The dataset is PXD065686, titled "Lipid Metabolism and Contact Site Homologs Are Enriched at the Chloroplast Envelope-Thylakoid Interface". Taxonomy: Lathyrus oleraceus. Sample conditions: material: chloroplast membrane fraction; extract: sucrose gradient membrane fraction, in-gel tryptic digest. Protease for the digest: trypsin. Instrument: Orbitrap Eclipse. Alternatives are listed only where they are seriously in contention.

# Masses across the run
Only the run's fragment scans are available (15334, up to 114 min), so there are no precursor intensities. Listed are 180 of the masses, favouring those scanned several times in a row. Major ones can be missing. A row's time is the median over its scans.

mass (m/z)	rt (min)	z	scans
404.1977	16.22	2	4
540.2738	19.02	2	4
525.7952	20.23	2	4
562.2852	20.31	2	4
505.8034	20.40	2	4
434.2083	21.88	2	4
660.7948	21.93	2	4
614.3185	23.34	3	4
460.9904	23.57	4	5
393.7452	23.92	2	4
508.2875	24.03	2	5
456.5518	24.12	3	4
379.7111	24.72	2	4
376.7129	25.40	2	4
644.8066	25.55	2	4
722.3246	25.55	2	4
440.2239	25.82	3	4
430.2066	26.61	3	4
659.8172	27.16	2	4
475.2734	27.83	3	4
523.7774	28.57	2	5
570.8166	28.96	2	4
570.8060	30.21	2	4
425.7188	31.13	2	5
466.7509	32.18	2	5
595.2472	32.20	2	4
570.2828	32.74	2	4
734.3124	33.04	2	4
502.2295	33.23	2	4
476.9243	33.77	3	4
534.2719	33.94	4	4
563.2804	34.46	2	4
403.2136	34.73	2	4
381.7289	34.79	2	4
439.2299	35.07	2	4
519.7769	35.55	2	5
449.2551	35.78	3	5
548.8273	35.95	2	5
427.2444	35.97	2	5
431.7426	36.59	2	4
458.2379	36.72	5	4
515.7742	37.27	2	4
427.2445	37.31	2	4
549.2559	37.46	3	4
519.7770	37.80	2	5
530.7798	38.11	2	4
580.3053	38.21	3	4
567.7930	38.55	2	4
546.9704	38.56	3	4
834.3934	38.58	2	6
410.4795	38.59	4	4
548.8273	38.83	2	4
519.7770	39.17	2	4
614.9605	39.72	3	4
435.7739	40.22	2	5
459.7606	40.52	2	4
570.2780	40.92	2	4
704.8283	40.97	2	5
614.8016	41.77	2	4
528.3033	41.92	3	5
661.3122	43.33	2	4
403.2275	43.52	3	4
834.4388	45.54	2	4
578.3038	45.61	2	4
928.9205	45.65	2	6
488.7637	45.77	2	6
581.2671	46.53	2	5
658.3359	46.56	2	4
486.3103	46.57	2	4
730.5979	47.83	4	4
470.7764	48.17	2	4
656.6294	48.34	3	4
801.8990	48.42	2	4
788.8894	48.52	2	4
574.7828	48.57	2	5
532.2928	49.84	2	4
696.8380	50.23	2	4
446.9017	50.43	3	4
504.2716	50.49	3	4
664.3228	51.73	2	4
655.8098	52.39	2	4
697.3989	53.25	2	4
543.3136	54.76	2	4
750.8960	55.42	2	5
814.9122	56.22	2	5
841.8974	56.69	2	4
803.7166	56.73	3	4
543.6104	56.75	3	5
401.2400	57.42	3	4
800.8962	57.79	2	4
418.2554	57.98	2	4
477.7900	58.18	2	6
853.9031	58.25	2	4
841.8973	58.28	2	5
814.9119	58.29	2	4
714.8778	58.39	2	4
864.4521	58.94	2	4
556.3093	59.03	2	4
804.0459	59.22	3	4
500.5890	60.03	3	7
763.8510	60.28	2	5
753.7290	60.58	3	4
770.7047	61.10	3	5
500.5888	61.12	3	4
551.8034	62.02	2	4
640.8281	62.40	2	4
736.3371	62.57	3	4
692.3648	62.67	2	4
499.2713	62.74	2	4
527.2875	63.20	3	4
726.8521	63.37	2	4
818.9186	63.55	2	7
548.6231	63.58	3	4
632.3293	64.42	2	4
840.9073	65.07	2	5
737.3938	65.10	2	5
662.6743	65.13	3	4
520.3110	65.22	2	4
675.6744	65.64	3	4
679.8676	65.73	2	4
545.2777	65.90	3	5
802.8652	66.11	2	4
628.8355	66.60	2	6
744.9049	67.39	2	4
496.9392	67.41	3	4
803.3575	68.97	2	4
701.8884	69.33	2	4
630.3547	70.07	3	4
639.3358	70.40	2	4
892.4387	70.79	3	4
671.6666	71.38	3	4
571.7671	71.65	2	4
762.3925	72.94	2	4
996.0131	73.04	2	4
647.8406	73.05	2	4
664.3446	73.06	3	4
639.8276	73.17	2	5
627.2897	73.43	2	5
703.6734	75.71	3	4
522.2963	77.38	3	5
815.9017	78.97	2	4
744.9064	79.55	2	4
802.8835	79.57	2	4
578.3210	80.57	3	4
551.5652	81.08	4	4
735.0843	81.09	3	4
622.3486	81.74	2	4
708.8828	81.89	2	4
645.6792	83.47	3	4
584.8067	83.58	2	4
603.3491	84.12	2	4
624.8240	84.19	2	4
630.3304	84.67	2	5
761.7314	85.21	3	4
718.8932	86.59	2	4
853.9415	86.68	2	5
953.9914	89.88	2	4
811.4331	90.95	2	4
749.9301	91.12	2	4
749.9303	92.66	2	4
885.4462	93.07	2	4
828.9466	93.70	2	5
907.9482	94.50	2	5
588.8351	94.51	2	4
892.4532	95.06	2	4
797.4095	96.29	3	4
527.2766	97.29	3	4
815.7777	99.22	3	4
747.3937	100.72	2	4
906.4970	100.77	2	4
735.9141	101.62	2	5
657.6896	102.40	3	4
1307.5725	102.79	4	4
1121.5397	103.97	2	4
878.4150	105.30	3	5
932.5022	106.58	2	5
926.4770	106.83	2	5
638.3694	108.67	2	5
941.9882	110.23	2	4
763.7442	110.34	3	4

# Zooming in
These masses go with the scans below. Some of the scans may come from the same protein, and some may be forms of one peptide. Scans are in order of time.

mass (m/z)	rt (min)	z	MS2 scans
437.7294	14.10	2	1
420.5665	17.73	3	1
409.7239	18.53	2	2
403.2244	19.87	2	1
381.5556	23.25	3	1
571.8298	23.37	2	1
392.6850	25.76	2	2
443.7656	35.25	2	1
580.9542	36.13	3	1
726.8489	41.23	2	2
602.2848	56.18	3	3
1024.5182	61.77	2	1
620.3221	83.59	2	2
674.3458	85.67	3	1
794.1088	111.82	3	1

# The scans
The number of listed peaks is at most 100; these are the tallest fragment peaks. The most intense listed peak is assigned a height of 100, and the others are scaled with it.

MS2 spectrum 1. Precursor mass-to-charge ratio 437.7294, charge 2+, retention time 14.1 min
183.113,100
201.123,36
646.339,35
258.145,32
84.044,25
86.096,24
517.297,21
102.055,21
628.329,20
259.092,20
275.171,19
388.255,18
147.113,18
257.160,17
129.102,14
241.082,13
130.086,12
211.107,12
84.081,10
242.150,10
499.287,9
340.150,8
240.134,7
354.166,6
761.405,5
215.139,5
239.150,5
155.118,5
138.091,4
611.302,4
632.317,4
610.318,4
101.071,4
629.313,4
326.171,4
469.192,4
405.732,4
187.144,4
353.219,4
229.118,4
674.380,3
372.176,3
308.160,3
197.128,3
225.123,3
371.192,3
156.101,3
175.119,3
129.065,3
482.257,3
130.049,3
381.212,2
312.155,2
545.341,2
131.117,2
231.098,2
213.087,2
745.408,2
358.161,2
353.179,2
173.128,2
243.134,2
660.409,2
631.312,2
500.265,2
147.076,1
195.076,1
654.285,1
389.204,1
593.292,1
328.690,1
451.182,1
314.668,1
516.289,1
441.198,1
Ion assignments:
ion	m/z
E-H2O immonium	84.044
K-NH3 immonium	84.081
L/I immonium	86.096
Q immonium	101.071
a1	102.055
y1-H2O	129.102
y1-NH3	130.086
y1	147.113
a2	201.123
b2-H2O	211.107
EI-CO internal	215.139
EI-H2O internal	225.123
b2	229.118
EE-CO internal	231.098
EE-H2O internal	241.082
IQ internal	242.150
EI internal	243.134
y2-H2O	257.160
y2-NH3	258.145
EE internal	259.092
y2	275.171
y5-H2O 2+	314.668
b3-H2O	340.150
EIQ-H2O internal	353.179
EEI-H2O internal	354.166
b3	358.161
EIQ internal	371.192
EEI internal	372.176
y3	388.255
b4-H2O	469.192
y4-H2O	499.287
y4	517.297
y5-H2O	628.329
y5-NH3	629.313
y5	646.339
y6	745.408
Proposed sequence: EVEEIQK, 99%

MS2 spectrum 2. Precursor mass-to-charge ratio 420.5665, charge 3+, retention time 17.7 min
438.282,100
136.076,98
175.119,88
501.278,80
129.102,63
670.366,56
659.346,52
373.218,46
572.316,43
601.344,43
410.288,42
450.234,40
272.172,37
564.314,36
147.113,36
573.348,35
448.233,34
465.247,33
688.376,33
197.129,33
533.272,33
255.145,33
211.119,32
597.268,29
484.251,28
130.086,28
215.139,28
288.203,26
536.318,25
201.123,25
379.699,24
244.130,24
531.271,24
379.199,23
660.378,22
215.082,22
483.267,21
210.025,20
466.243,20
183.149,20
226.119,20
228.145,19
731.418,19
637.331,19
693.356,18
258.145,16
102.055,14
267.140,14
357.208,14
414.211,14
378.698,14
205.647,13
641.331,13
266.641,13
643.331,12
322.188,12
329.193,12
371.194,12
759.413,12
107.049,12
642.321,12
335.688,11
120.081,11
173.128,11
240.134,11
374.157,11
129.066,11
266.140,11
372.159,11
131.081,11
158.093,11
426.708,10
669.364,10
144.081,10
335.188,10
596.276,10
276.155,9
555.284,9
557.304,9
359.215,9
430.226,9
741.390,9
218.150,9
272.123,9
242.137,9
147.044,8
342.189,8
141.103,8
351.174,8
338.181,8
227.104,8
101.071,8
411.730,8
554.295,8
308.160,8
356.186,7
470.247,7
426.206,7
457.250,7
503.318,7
Ion assignments:
ion	m/z
Q immonium	101.071
Y immonium	136.076
y1-NH3	158.093
y1	175.119
b2-NH3	211.119
b2	228.145
y4-H2O 2+	242.137
y2-NH3	255.145
y2	272.172
b6-H2O 2+	335.688
y3	373.218
a4	410.288
b4	438.282
y4-H2O	483.267
y4-NH3	484.251
y4	501.278
y5-NH3	555.284
y5	572.316
a5	573.348
b5	601.344
y6-H2O	641.331
y6-NH3	642.321
y6	659.346
a6	660.378
b6-H2O	670.366
b6	688.376
a7	731.418
b7	759.413
Proposed sequence: ARPIYSAQTPR, 99%

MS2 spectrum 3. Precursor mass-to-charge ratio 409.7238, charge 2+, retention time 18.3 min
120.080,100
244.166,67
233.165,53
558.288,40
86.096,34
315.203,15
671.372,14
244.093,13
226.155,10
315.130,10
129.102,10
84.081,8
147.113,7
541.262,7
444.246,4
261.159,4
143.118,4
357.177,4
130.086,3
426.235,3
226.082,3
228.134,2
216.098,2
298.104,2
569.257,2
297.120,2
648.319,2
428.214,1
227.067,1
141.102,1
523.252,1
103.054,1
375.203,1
Ion assignments:
ion	m/z
K-NH3 immonium	84.081
L/I immonium	86.096
F immonium	120.080
y1-H2O	129.102
y1-NH3	130.086
y1	147.113
NE-CO internal	216.098
NE-H2O internal	226.082
y2-H2O	226.155
IN internal	228.134
a2	233.165
NE internal	244.093
y2	244.166
b2	261.159
NEA-H2O internal	297.120
NEA internal	315.130
y3	315.203
INE internal	357.177
b3	375.203
y4-H2O	426.235
INEA internal	428.214
y4	444.246
y5-NH3	541.262
y5	558.288
y6	671.372
Proposed sequence: FINEAPK, 99%

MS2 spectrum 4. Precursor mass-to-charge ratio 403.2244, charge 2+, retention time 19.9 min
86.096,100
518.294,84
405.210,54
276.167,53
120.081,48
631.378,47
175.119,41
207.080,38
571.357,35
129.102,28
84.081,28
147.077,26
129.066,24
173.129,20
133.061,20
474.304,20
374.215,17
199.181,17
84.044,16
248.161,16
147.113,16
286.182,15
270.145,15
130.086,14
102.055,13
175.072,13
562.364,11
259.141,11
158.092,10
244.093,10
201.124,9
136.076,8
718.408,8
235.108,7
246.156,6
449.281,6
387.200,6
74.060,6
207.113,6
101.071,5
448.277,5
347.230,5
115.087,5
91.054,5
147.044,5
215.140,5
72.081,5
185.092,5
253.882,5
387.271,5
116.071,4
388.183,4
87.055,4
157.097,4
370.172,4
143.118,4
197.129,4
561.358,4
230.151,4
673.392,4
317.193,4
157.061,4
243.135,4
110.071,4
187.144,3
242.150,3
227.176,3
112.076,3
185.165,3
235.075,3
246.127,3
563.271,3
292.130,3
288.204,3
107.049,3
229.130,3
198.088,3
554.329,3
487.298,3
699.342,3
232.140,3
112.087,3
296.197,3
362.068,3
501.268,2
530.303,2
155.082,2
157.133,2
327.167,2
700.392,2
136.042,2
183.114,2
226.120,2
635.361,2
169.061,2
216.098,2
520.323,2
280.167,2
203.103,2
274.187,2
Ion assignments:
ion	m/z
T immonium	74.060
E-H2O immonium	84.044
L/I immonium	86.096
E immonium	102.055
R-NH3 immonium	112.087
a2	147.077
b2-H2O	157.061
y1-NH3	158.092
SL-CO internal	173.129
b2	175.072
y1	175.119
SL-H2O internal	183.114
LI-CO internal	199.181
SL internal	201.124
IE-CO internal	215.140
LI internal	227.176
IE internal	243.135
y2-NH3	259.141
b3-H2O	270.145
y2	276.167
y3-H2O	387.200
y3-NH3	388.183
y3	405.210
y4-NH3	501.268
y4	518.294
y5	631.378
y6	718.408
Proposed sequence: SSLIETR, 99%

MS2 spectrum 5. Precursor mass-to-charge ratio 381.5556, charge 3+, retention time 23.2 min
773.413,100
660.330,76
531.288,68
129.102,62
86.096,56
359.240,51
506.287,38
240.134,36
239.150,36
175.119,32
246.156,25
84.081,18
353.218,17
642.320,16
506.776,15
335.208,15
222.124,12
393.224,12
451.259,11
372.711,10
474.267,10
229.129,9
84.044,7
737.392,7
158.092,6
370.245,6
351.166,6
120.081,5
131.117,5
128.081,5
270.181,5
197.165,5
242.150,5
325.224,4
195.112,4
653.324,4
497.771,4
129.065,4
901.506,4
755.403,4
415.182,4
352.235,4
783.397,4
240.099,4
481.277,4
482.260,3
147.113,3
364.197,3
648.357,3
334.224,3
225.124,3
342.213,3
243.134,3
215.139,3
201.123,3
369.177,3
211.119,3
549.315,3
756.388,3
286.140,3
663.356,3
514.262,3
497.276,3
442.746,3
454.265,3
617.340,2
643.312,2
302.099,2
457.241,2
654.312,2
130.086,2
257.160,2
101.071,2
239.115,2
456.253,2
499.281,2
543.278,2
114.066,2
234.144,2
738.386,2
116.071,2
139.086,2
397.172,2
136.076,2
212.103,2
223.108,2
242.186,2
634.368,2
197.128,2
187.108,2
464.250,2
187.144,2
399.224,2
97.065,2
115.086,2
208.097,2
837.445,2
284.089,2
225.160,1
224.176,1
Ion assignments:
ion	m/z
E-H2O immonium	84.044
K-NH3 immonium	84.081
L/I immonium	86.096
Q immonium	101.071
y1-NH3	158.092
y1	175.119
LE-CO internal	215.139
b2-NH3	225.124
y2-NH3	229.129
b2	242.150
KL internal	242.186
LE internal	243.134
y2	246.156
QK internal	257.160
EGD-H2O internal	284.089
GDL internal	286.140
EGD internal	302.099
y3-NH3	342.213
b3-H2O	352.235
b3-NH3	353.218
y3	359.240
b3	370.245
LEGD internal	415.182
y8-NH3 2+	442.746
y8 2+	451.259
y4-H2O	456.253
y4-NH3	457.241
y4	474.267
y9-H2O 2+	506.287
y9-NH3 2+	506.776
y5-NH3	514.262
y5	531.288
y6-H2O	642.320
y6	660.330
y7-H2O	755.403
y7-NH3	756.388
y7	773.413
y8	901.506
Proposed sequence: IQKLEGDLAR, 99%

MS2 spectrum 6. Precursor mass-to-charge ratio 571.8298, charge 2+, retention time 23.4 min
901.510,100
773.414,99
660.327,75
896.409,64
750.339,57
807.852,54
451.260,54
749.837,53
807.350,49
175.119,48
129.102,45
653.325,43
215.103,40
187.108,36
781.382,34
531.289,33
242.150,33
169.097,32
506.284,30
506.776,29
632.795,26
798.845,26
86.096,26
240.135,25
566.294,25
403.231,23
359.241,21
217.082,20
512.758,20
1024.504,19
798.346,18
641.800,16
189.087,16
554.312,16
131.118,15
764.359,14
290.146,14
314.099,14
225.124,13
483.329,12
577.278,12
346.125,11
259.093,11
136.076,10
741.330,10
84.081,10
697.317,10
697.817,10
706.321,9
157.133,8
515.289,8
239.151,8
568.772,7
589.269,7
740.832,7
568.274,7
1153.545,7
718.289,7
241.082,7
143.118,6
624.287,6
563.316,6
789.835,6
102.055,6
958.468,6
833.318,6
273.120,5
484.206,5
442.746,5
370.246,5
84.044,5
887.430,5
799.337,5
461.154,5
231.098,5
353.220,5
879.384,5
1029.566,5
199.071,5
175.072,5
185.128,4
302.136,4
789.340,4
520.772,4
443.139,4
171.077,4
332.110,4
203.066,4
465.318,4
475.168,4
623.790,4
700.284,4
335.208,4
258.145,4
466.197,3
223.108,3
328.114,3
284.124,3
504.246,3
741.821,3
The same neutral mass as scan 5, at another charge and at about the same time. Recurring here: that scan's b3, y1, y3, y5, y6, y7, y8 and y8 2+.
Ion assignments:
ion	m/z
E-H2O immonium	84.044
K-NH3 immonium	84.081
L/I immonium	86.096
E immonium	102.055
y1	175.119
b2-NH3	225.124
b2	242.150
b3-NH3	353.220
y3	359.241
b3	370.246
y8-NH3 2+	442.746
y8 2+	451.260
b4-H2O	465.318
b4	483.329
y9-H2O 2+	506.284
y9-NH3 2+	506.776
y9 2+	515.289
y5	531.289
parent-NH3 2+	563.316
y6	660.327
y7	773.414
y8	901.510
y9	1029.566
Proposed sequence: IQKLEGDLAR, 99%
Looks chimeric with: VDSEEEKDQSYIDR [z=3] - b2 215.103, y2 290.146, b3 302.136, y3 403.231, y4 566.294, y5 653.325, y6 781.382, y7 896.409, y8 1024.504, y9 1153.545

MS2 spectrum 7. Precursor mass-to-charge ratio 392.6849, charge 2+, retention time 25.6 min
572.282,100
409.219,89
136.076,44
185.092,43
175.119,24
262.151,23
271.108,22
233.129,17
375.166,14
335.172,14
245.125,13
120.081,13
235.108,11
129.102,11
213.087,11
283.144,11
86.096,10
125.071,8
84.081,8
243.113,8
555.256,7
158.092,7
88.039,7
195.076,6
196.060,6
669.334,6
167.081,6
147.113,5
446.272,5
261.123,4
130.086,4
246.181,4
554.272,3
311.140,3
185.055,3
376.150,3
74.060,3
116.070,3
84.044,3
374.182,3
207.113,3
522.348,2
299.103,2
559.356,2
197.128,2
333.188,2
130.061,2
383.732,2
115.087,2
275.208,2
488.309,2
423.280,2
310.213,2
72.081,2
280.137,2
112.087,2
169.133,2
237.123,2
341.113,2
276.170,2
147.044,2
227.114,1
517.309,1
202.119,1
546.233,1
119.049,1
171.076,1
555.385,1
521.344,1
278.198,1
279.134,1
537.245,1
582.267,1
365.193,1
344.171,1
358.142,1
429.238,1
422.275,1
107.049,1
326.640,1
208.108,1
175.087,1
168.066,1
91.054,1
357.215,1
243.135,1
Ion assignments: no assignments
Proposed sequence: no reliable match

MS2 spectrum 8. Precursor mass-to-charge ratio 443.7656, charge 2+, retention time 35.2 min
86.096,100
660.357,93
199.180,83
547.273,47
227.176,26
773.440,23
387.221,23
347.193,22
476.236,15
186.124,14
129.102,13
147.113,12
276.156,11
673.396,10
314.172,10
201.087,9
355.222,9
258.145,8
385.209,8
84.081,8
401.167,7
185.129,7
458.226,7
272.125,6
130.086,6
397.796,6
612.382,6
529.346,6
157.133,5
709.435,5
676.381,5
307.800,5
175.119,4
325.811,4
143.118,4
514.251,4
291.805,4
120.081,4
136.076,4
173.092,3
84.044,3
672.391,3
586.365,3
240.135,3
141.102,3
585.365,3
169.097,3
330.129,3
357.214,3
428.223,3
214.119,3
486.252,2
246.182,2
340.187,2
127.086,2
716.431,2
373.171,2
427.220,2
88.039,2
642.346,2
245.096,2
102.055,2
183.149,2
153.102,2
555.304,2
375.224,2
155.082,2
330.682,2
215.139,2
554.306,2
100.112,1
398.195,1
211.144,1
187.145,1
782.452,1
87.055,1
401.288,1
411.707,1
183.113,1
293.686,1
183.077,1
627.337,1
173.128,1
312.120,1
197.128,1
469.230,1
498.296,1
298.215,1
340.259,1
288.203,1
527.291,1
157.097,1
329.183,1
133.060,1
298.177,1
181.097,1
Ion assignments:
ion	m/z
E-H2O immonium	84.044
K-NH3 immonium	84.081
L/I immonium	86.096
E immonium	102.055
y1-H2O	129.102
y1-NH3	130.086
y1	147.113
IA-CO internal	157.133
AE-CO internal	173.092
AE-H2O internal	183.077
IA internal	185.129
a2	199.180
AE internal	201.087
b2	227.176
y2-H2O	258.145
AEA internal	272.125
y2	276.156
LIA internal	298.215
EAE-H2O internal	312.120
IAE internal	314.172
y3-H2O	329.183
EAE internal	330.129
y6 2+	330.682
b3	340.259
y3	347.193
IAEA internal	385.209
y7 2+	387.221
AEAE internal	401.167
y4-H2O	458.226
y4	476.236
y5	547.273
y6-H2O	642.346
y6	660.357
y7	773.440
Proposed sequence: LLIAEAEK, 99%

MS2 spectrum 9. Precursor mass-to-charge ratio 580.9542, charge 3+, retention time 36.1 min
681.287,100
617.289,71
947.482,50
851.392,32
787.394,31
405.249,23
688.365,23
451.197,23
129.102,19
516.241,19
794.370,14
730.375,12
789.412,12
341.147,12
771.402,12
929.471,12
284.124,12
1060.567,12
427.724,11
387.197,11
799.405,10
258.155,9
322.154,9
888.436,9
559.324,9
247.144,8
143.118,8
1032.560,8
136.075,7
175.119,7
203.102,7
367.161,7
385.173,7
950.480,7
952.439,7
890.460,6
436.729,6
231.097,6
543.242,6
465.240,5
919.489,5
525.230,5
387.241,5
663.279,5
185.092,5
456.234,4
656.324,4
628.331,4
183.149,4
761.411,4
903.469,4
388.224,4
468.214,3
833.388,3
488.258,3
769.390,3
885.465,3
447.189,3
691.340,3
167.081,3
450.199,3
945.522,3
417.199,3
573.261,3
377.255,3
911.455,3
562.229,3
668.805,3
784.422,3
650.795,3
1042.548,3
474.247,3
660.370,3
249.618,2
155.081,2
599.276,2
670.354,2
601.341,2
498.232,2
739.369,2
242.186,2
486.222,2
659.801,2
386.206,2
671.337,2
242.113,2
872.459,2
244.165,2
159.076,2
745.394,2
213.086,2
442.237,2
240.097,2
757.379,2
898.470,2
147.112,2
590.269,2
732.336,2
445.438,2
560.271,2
Ion assignments:
ion	m/z
Y immonium	136.075
PG internal	155.081
TG internal	159.076
y1	175.119
TT-H2O internal	185.092
TT internal	203.102
ET-H2O internal	213.086
ET internal	231.097
b2	242.186
y2-CH4SO	258.155
PGE internal	284.124
y2	322.154
y5 2+	341.147
a3	377.255
PGET internal	385.173
b7-H2O 2+	386.206
y3-CH4SO	387.197
b3-H2O	387.241
b3-NH3	388.224
b3	405.249
b8-H2O 2+	436.729
YPGE internal	447.189
y3	451.197
b9-H2O 2+	465.240
y8-NH3 2+	468.214
b9 2+	474.247
PGETT internal	486.222
y4-CH4SO	516.241
PGETTG internal	543.242
b5	559.324
y4-H2O	562.229
y5-CH4SO	617.289
y12-H2O 2+	659.801
a6	660.370
y5-H2O	663.279
y12 2+	668.805
b6-H2O	670.354
b6-NH3	671.337
y5	681.287
b6	688.365
y6-CH4SO	730.375
b7-H2O	771.402
y7-CH4SO	787.394
b7	789.412
y6	794.370
y7-H2O	833.388
y7	851.392
b8-H2O	872.459
y8-CH4SO	888.436
b8	890.460
a9	919.489
b9-H2O	929.471
b9	947.482
y8	952.439
b10-H2O	1042.548
b10	1060.567
Proposed sequence: KLYPGETTGITEEM(ox)R, 99%

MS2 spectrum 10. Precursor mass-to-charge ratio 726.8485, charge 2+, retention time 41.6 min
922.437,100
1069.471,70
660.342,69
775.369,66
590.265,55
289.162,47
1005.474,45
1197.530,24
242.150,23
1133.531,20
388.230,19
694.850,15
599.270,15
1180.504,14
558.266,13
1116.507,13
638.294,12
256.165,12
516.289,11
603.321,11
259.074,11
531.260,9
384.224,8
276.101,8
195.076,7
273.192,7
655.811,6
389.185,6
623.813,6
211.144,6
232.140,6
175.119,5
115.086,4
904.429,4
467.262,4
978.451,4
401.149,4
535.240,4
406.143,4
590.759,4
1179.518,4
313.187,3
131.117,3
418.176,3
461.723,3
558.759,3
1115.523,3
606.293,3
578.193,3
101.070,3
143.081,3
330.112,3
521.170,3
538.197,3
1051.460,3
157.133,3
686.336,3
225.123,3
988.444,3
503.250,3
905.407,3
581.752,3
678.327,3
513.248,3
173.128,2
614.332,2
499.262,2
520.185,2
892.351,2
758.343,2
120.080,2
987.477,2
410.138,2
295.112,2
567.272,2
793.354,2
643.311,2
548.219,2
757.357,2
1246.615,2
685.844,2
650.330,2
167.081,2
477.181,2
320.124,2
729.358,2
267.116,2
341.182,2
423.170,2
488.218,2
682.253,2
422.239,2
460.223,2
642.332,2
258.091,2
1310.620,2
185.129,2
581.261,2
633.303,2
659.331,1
Ion assignments:
ion	m/z
Q immonium	101.070
a2	115.086
F immonium	120.080
b2	143.081
AI-CO internal	157.133
y1	175.119
AI internal	185.129
y2	232.140
IQ internal	242.150
b3	256.165
M(ox)F-CO internal	267.116
QM(ox) internal	276.101
y3	289.162
M(ox)F internal	295.112
AIQ internal	313.187
FDG internal	320.124
b4	384.224
y4	388.230
IQM(ox) internal	389.185
M(ox)FD internal	410.138
QM(ox)F internal	423.170
AIQM(ox) internal	460.223
y9 2+	461.723
b5-CH4SO	467.262
y5-NH3	499.262
b5-H2O	513.248
y5	516.289
b5	531.260
y10 2+	535.240
QM(ox)FD internal	538.197
y11-CH4SO 2+	567.272
y11-H2O 2+	590.265
y11-NH3 2+	590.759
y11 2+	599.270
y6	603.321
b6-CH4SO	614.332
y12-CH4SO 2+	623.813
y7-H2O	642.332
y7-NH3	643.311
a6	650.330
y12 2+	655.811
y7	660.342
b6	678.327
parent-CH4SO 2+	694.850
b7-CH4SO	729.358
y8-H2O	757.357
y8-NH3	758.343
y8	775.369
b7	793.354
y9-H2O	904.429
y9-NH3	905.407
y9	922.437
y10-CH4SO	1005.474
y10-H2O	1051.460
y10	1069.471
y11-CH4SO	1133.531
y11-H2O	1179.518
y11-NH3	1180.504
y11	1197.530
y12-CH4SO	1246.615
y12	1310.620
Proposed sequence: AAIQM(ox)FDGSQVGGR, 99%

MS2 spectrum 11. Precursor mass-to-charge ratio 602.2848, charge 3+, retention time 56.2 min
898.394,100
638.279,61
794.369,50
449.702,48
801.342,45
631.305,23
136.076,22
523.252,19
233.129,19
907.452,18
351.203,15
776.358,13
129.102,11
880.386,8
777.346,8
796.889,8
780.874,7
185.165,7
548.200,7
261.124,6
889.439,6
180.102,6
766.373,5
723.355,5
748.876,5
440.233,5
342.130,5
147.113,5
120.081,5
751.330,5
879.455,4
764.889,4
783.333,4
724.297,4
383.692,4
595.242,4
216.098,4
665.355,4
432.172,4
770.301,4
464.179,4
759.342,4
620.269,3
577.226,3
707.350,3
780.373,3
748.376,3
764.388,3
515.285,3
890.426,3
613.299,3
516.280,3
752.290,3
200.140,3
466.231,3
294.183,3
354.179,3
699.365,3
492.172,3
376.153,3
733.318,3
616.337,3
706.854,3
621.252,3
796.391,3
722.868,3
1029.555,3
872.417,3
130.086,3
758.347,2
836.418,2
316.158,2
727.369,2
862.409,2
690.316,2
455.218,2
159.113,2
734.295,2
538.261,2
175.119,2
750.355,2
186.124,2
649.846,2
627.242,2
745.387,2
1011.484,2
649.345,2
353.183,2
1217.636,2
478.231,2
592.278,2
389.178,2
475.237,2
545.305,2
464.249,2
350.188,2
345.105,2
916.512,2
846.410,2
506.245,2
Ion assignments: no assignments
Proposed sequence: not identified

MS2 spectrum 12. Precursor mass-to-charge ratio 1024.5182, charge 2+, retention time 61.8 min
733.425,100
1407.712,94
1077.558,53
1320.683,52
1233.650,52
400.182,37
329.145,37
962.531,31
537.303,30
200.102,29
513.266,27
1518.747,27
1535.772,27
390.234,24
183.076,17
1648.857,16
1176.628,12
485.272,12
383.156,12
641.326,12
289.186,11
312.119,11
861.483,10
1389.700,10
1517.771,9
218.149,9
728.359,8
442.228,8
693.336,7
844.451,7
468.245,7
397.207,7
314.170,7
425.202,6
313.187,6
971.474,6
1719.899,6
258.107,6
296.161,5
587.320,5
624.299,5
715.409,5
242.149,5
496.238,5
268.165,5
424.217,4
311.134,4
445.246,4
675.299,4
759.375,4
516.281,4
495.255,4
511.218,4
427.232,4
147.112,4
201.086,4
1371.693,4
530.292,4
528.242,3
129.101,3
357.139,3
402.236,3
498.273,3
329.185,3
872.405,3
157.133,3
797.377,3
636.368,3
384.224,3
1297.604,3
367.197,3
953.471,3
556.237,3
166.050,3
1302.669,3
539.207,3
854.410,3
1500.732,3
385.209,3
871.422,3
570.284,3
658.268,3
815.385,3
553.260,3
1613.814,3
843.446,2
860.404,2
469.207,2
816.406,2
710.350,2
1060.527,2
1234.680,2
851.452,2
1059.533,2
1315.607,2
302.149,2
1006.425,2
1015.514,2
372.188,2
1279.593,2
Ion assignments:
ion	m/z
y1-H2O	129.101
y1	147.112
b2-NH3	183.076
b2	200.102
EA internal	201.086
y2	218.149
LQ internal	242.149
QE internal	258.107
y3	289.186
EAL-H2O internal	296.161
b3-H2O	311.134
b3-NH3	312.119
ALQ internal	313.187
EAL internal	314.170
b3	329.145
a4	372.188
b4-NH3	383.156
y4	390.234
b4	400.182
QEAL internal	442.228
PVFT internal	445.246
a5	485.272
b5-H2O	495.255
b5-NH3	496.238
b5	513.266
PVFTA internal	516.281
y5	537.303
PVFTAA internal	587.320
b6-NH3	624.299
y6	636.368
b6	641.326
b7-H2O	710.350
y7-H2O	715.409
b7	728.359
y7	733.425
y15-H2O 2+	759.375
b8-H2O	797.377
b8	815.385
y16-NH3 2+	816.406
y8-NH3	844.451
y17-H2O 2+	851.452
b9-H2O	854.410
y8	861.483
b9	872.405
b10-H2O	953.471
y9	962.531
b10	971.474
parent-H2O 2+	1015.514
y10-H2O	1059.533
y10-NH3	1060.527
y10	1077.558
y11	1176.628
y12	1233.650
b13-H2O	1297.604
y13-H2O	1302.669
b13	1315.607
y13	1320.683
y14-H2O	1389.700
y14	1407.712
y15-H2O	1517.771
y15-NH3	1518.747
y15	1535.772
y16	1648.857
y17	1719.899
Proposed sequence: AQEALQSSGVDTQPVFTAAK, 99%

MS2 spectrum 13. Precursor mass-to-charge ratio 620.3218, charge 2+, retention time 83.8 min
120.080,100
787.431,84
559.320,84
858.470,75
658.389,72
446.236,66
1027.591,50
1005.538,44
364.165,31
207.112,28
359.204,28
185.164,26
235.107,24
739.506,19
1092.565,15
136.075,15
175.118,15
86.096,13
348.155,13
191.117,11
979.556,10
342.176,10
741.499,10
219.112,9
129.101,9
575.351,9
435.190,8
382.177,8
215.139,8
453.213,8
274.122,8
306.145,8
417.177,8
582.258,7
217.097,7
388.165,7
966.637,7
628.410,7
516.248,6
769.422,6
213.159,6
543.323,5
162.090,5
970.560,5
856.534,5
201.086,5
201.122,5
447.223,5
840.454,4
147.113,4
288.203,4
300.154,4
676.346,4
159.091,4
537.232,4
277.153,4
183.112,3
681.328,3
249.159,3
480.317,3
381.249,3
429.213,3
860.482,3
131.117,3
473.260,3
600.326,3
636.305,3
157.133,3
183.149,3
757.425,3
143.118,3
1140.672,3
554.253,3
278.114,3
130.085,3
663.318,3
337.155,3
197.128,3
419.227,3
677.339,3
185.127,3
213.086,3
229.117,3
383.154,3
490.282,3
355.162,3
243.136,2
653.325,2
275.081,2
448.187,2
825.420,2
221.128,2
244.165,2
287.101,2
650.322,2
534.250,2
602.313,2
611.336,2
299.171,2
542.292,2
Ion assignments:
ion	m/z
L/I immonium	86.096
F immonium	120.080
y1	175.118
LS-H2O internal	183.112
VL-CO internal	185.164
FA-CO internal	191.117
AE internal	201.086
LS internal	201.122
a2	207.112
VL internal	213.159
b2-H2O	217.097
FA internal	219.112
EV internal	229.117
b2	235.107
AEV internal	300.154
SFA internal	306.145
y3-NH3	342.176
FAE internal	348.155
y3	359.204
b3-H2O	364.165
b3	382.177
y4-NH3	429.213
SFAE internal	435.190
y4	446.236
FAEV internal	447.223
b4	453.213
y5-NH3	542.292
y5	559.320
b5	582.258
a6	653.325
y6	658.389
b6-H2O	663.318
b6	681.328
y7-H2O	769.422
y7	787.431
y8-H2O	840.454
y8	858.470
y9	1005.538
y10	1092.565
Proposed sequence: FSFAEVLSPSR, 99%

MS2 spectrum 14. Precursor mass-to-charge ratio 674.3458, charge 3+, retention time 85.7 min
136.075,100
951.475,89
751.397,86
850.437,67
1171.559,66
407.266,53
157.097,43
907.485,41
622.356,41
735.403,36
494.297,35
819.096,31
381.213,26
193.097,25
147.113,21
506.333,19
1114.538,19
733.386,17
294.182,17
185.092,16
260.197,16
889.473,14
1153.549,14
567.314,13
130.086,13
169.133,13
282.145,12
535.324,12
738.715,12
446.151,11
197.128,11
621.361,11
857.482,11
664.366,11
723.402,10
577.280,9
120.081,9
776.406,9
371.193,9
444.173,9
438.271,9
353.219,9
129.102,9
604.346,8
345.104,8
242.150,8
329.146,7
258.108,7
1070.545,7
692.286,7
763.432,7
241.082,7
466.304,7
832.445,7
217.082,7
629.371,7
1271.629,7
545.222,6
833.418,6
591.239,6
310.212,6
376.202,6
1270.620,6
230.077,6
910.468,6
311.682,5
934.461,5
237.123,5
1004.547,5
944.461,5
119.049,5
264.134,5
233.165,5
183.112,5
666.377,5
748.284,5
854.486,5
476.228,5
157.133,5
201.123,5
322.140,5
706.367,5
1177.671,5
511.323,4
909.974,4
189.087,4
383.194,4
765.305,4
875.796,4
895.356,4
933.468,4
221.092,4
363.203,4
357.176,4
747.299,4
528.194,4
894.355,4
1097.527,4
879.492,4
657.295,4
Ion assignments:
ion	m/z
F immonium	120.081
y1-H2O	129.102
y1-NH3	130.086
Y immonium	136.075
y1	147.113
a2	157.097
PV-CO internal	169.133
b2	185.092
TD-CO internal	189.087
GY-CO internal	193.097
PV internal	197.128
TD internal	217.082
GY internal	221.092
DN internal	230.077
LQ internal	242.150
QE internal	258.108
y2	260.197
b3-H2O	264.134
b3	282.145
PPV internal	294.182
PVL internal	310.212
GYT internal	322.140
NDV internal	329.146
DND internal	345.104
a4	353.219
QEV internal	357.176
b4-H2O	363.203
LQE internal	371.193
b4	381.213
y3	407.266
PVLQ internal	438.271
DNDV internal	444.173
TDND internal	446.151
a5	466.304
b5	494.297
y4	506.333
PPVLQ internal	535.324
PVLQE internal	567.314
y10-H2O 2+	577.280
b6-H2O	604.346
y5	621.361
b6	622.356
PPVLQE internal	664.366
PVLQEV internal	666.377
a7	723.402
b7-H2O	733.386
y6	735.403
b7	751.397
y7	850.437
a9	879.492
b9-H2O	889.473
b9	907.485
y16-H2O 2+	909.974
y16-NH3 2+	910.468
y8-H2O	933.468
y8	951.475
b10	1070.545
y9	1114.538
y10-H2O	1153.549
y10	1171.559
y11	1270.620
y11 isotope	1271.629
Proposed sequence: SPPVLQEVGYTDNDVFIK, 98%

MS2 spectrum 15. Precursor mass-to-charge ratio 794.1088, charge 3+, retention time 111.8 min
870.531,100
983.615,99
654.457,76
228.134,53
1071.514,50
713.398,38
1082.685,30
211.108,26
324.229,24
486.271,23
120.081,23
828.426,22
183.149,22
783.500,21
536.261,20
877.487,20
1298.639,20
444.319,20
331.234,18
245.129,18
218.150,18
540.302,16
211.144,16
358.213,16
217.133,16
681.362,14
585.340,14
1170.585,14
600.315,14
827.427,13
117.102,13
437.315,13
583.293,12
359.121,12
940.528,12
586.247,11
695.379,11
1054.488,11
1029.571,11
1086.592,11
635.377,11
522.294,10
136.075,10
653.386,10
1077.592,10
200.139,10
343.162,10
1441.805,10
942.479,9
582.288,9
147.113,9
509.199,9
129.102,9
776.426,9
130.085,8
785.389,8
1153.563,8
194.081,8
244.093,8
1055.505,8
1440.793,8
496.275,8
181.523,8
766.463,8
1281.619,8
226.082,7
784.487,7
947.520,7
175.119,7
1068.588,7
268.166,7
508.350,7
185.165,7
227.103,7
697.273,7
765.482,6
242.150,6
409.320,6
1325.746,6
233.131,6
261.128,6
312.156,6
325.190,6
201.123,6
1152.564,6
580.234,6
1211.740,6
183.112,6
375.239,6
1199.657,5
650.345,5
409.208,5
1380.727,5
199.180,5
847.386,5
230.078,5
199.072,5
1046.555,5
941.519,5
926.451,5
Ion assignments:
ion	m/z
F immonium	120.081
y1-H2O	129.102
y1-NH3	130.085
y1	147.113
PI-CO internal	183.149
a2	200.139
y2-NH3	201.123
b2-NH3	211.108
PI internal	211.144
PF-CO internal	217.133
y2	218.150
NE-H2O internal	226.082
EP internal	227.103
b2	228.134
DN internal	230.078
LQ internal	242.150
NE internal	244.093
PF internal	245.129
PIL internal	324.229
b3	325.190
y3	331.234
NID internal	343.162
PFL internal	358.213
DNE internal	359.121
PILL internal	437.315
y4	444.319
QPFL internal	486.271
PILLA internal	508.350
b5	585.340
PFLQN internal	600.315
y6	654.457
b6	713.398
y7-H2O	765.482
y7-NH3	766.463
y7	783.500
y8	870.531
b8	940.528
y9	983.615
y19-NH3 2+	1068.588
y10	1082.685
b10-NH3	1152.564
b11-NH3	1281.619
b11	1298.639
y13	1440.793
y13 isotope	1441.805
Proposed sequence: VQPFLQNIDNEVLSEPILLAK, 99%

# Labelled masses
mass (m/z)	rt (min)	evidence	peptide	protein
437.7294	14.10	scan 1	EVEEIQK	Transmembrane protein (A0A9D4ZTS6)
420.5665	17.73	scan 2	ARPIYSAQTPR	Nuclease associated modular domain-containing protein (A0A9D4XM27)
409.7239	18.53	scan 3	FINEAPK	signal peptidase I (A0A9D4ZUE7)
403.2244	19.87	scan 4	SSLIETR	Nuclease associated modular domain-containing protein (A0A9D4XM27)
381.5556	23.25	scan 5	IQKLEGDLAR	Transmembrane protein (A0A9D4ZTS6)
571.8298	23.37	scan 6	IQKLEGDLAR	Transmembrane protein (A0A9D4ZTS6)
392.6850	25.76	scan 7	unlabelled	-
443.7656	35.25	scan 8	LLIAEAEK	Nuclease associated modular domain-containing protein (A0A9D4XM27)
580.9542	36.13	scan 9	KLYPGETTGITEEM(ox)R	Inactive heme oxygenase 2 (A0A9D4W1Y8)
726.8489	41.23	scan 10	AAIQM(ox)FDGSQVGGR	RRM domain-containing protein (A0A9D5B1Y1)
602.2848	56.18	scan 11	unlabelled	-
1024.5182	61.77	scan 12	AQEALQSSGVDTQPVFTAAK	Rhodanese domain-containing protein (A0A9D5ARN7)
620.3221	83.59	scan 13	FSFAEVLSPSR	Rhodanese domain-containing protein (A0A9D5ARN7)
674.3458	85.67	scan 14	SPPVLQEVGYTDNDVFIK	signal peptidase I (A0A9D4ZUE7)
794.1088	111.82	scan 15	VQPFLQNIDNEVLSEPILLAK	AtTam37 zinc finger domain-containing protein (A0A9D4WZA6)

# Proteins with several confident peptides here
- Scans 1, 5 and 6: 2 peptides of Transmembrane protein (KIW84_071498, A0A9D4ZTS6). These scans cover residues 149-158 and 215-221 of its 262 residues.
- Scans 2, 4 and 8: 3 peptides of Nuclease associated modular domain-containing protein (KIW84_030010, A0A9D4XM27). These scans cover residues 294-304, 375-382 and 399-405 of its 541 residues.
- Scans 3 and 14: 2 peptides of signal peptidase I (KIW84_070406, A0A9D4ZUE7). These scans cover residues 182-199 and 227-233 of its 310 residues.
- Scans 12 and 13: 2 peptides of Rhodanese domain-containing protein (KIW84_041506, A0A9D5ARN7). These scans cover residues 134-153 and 354-364 of its 389 residues.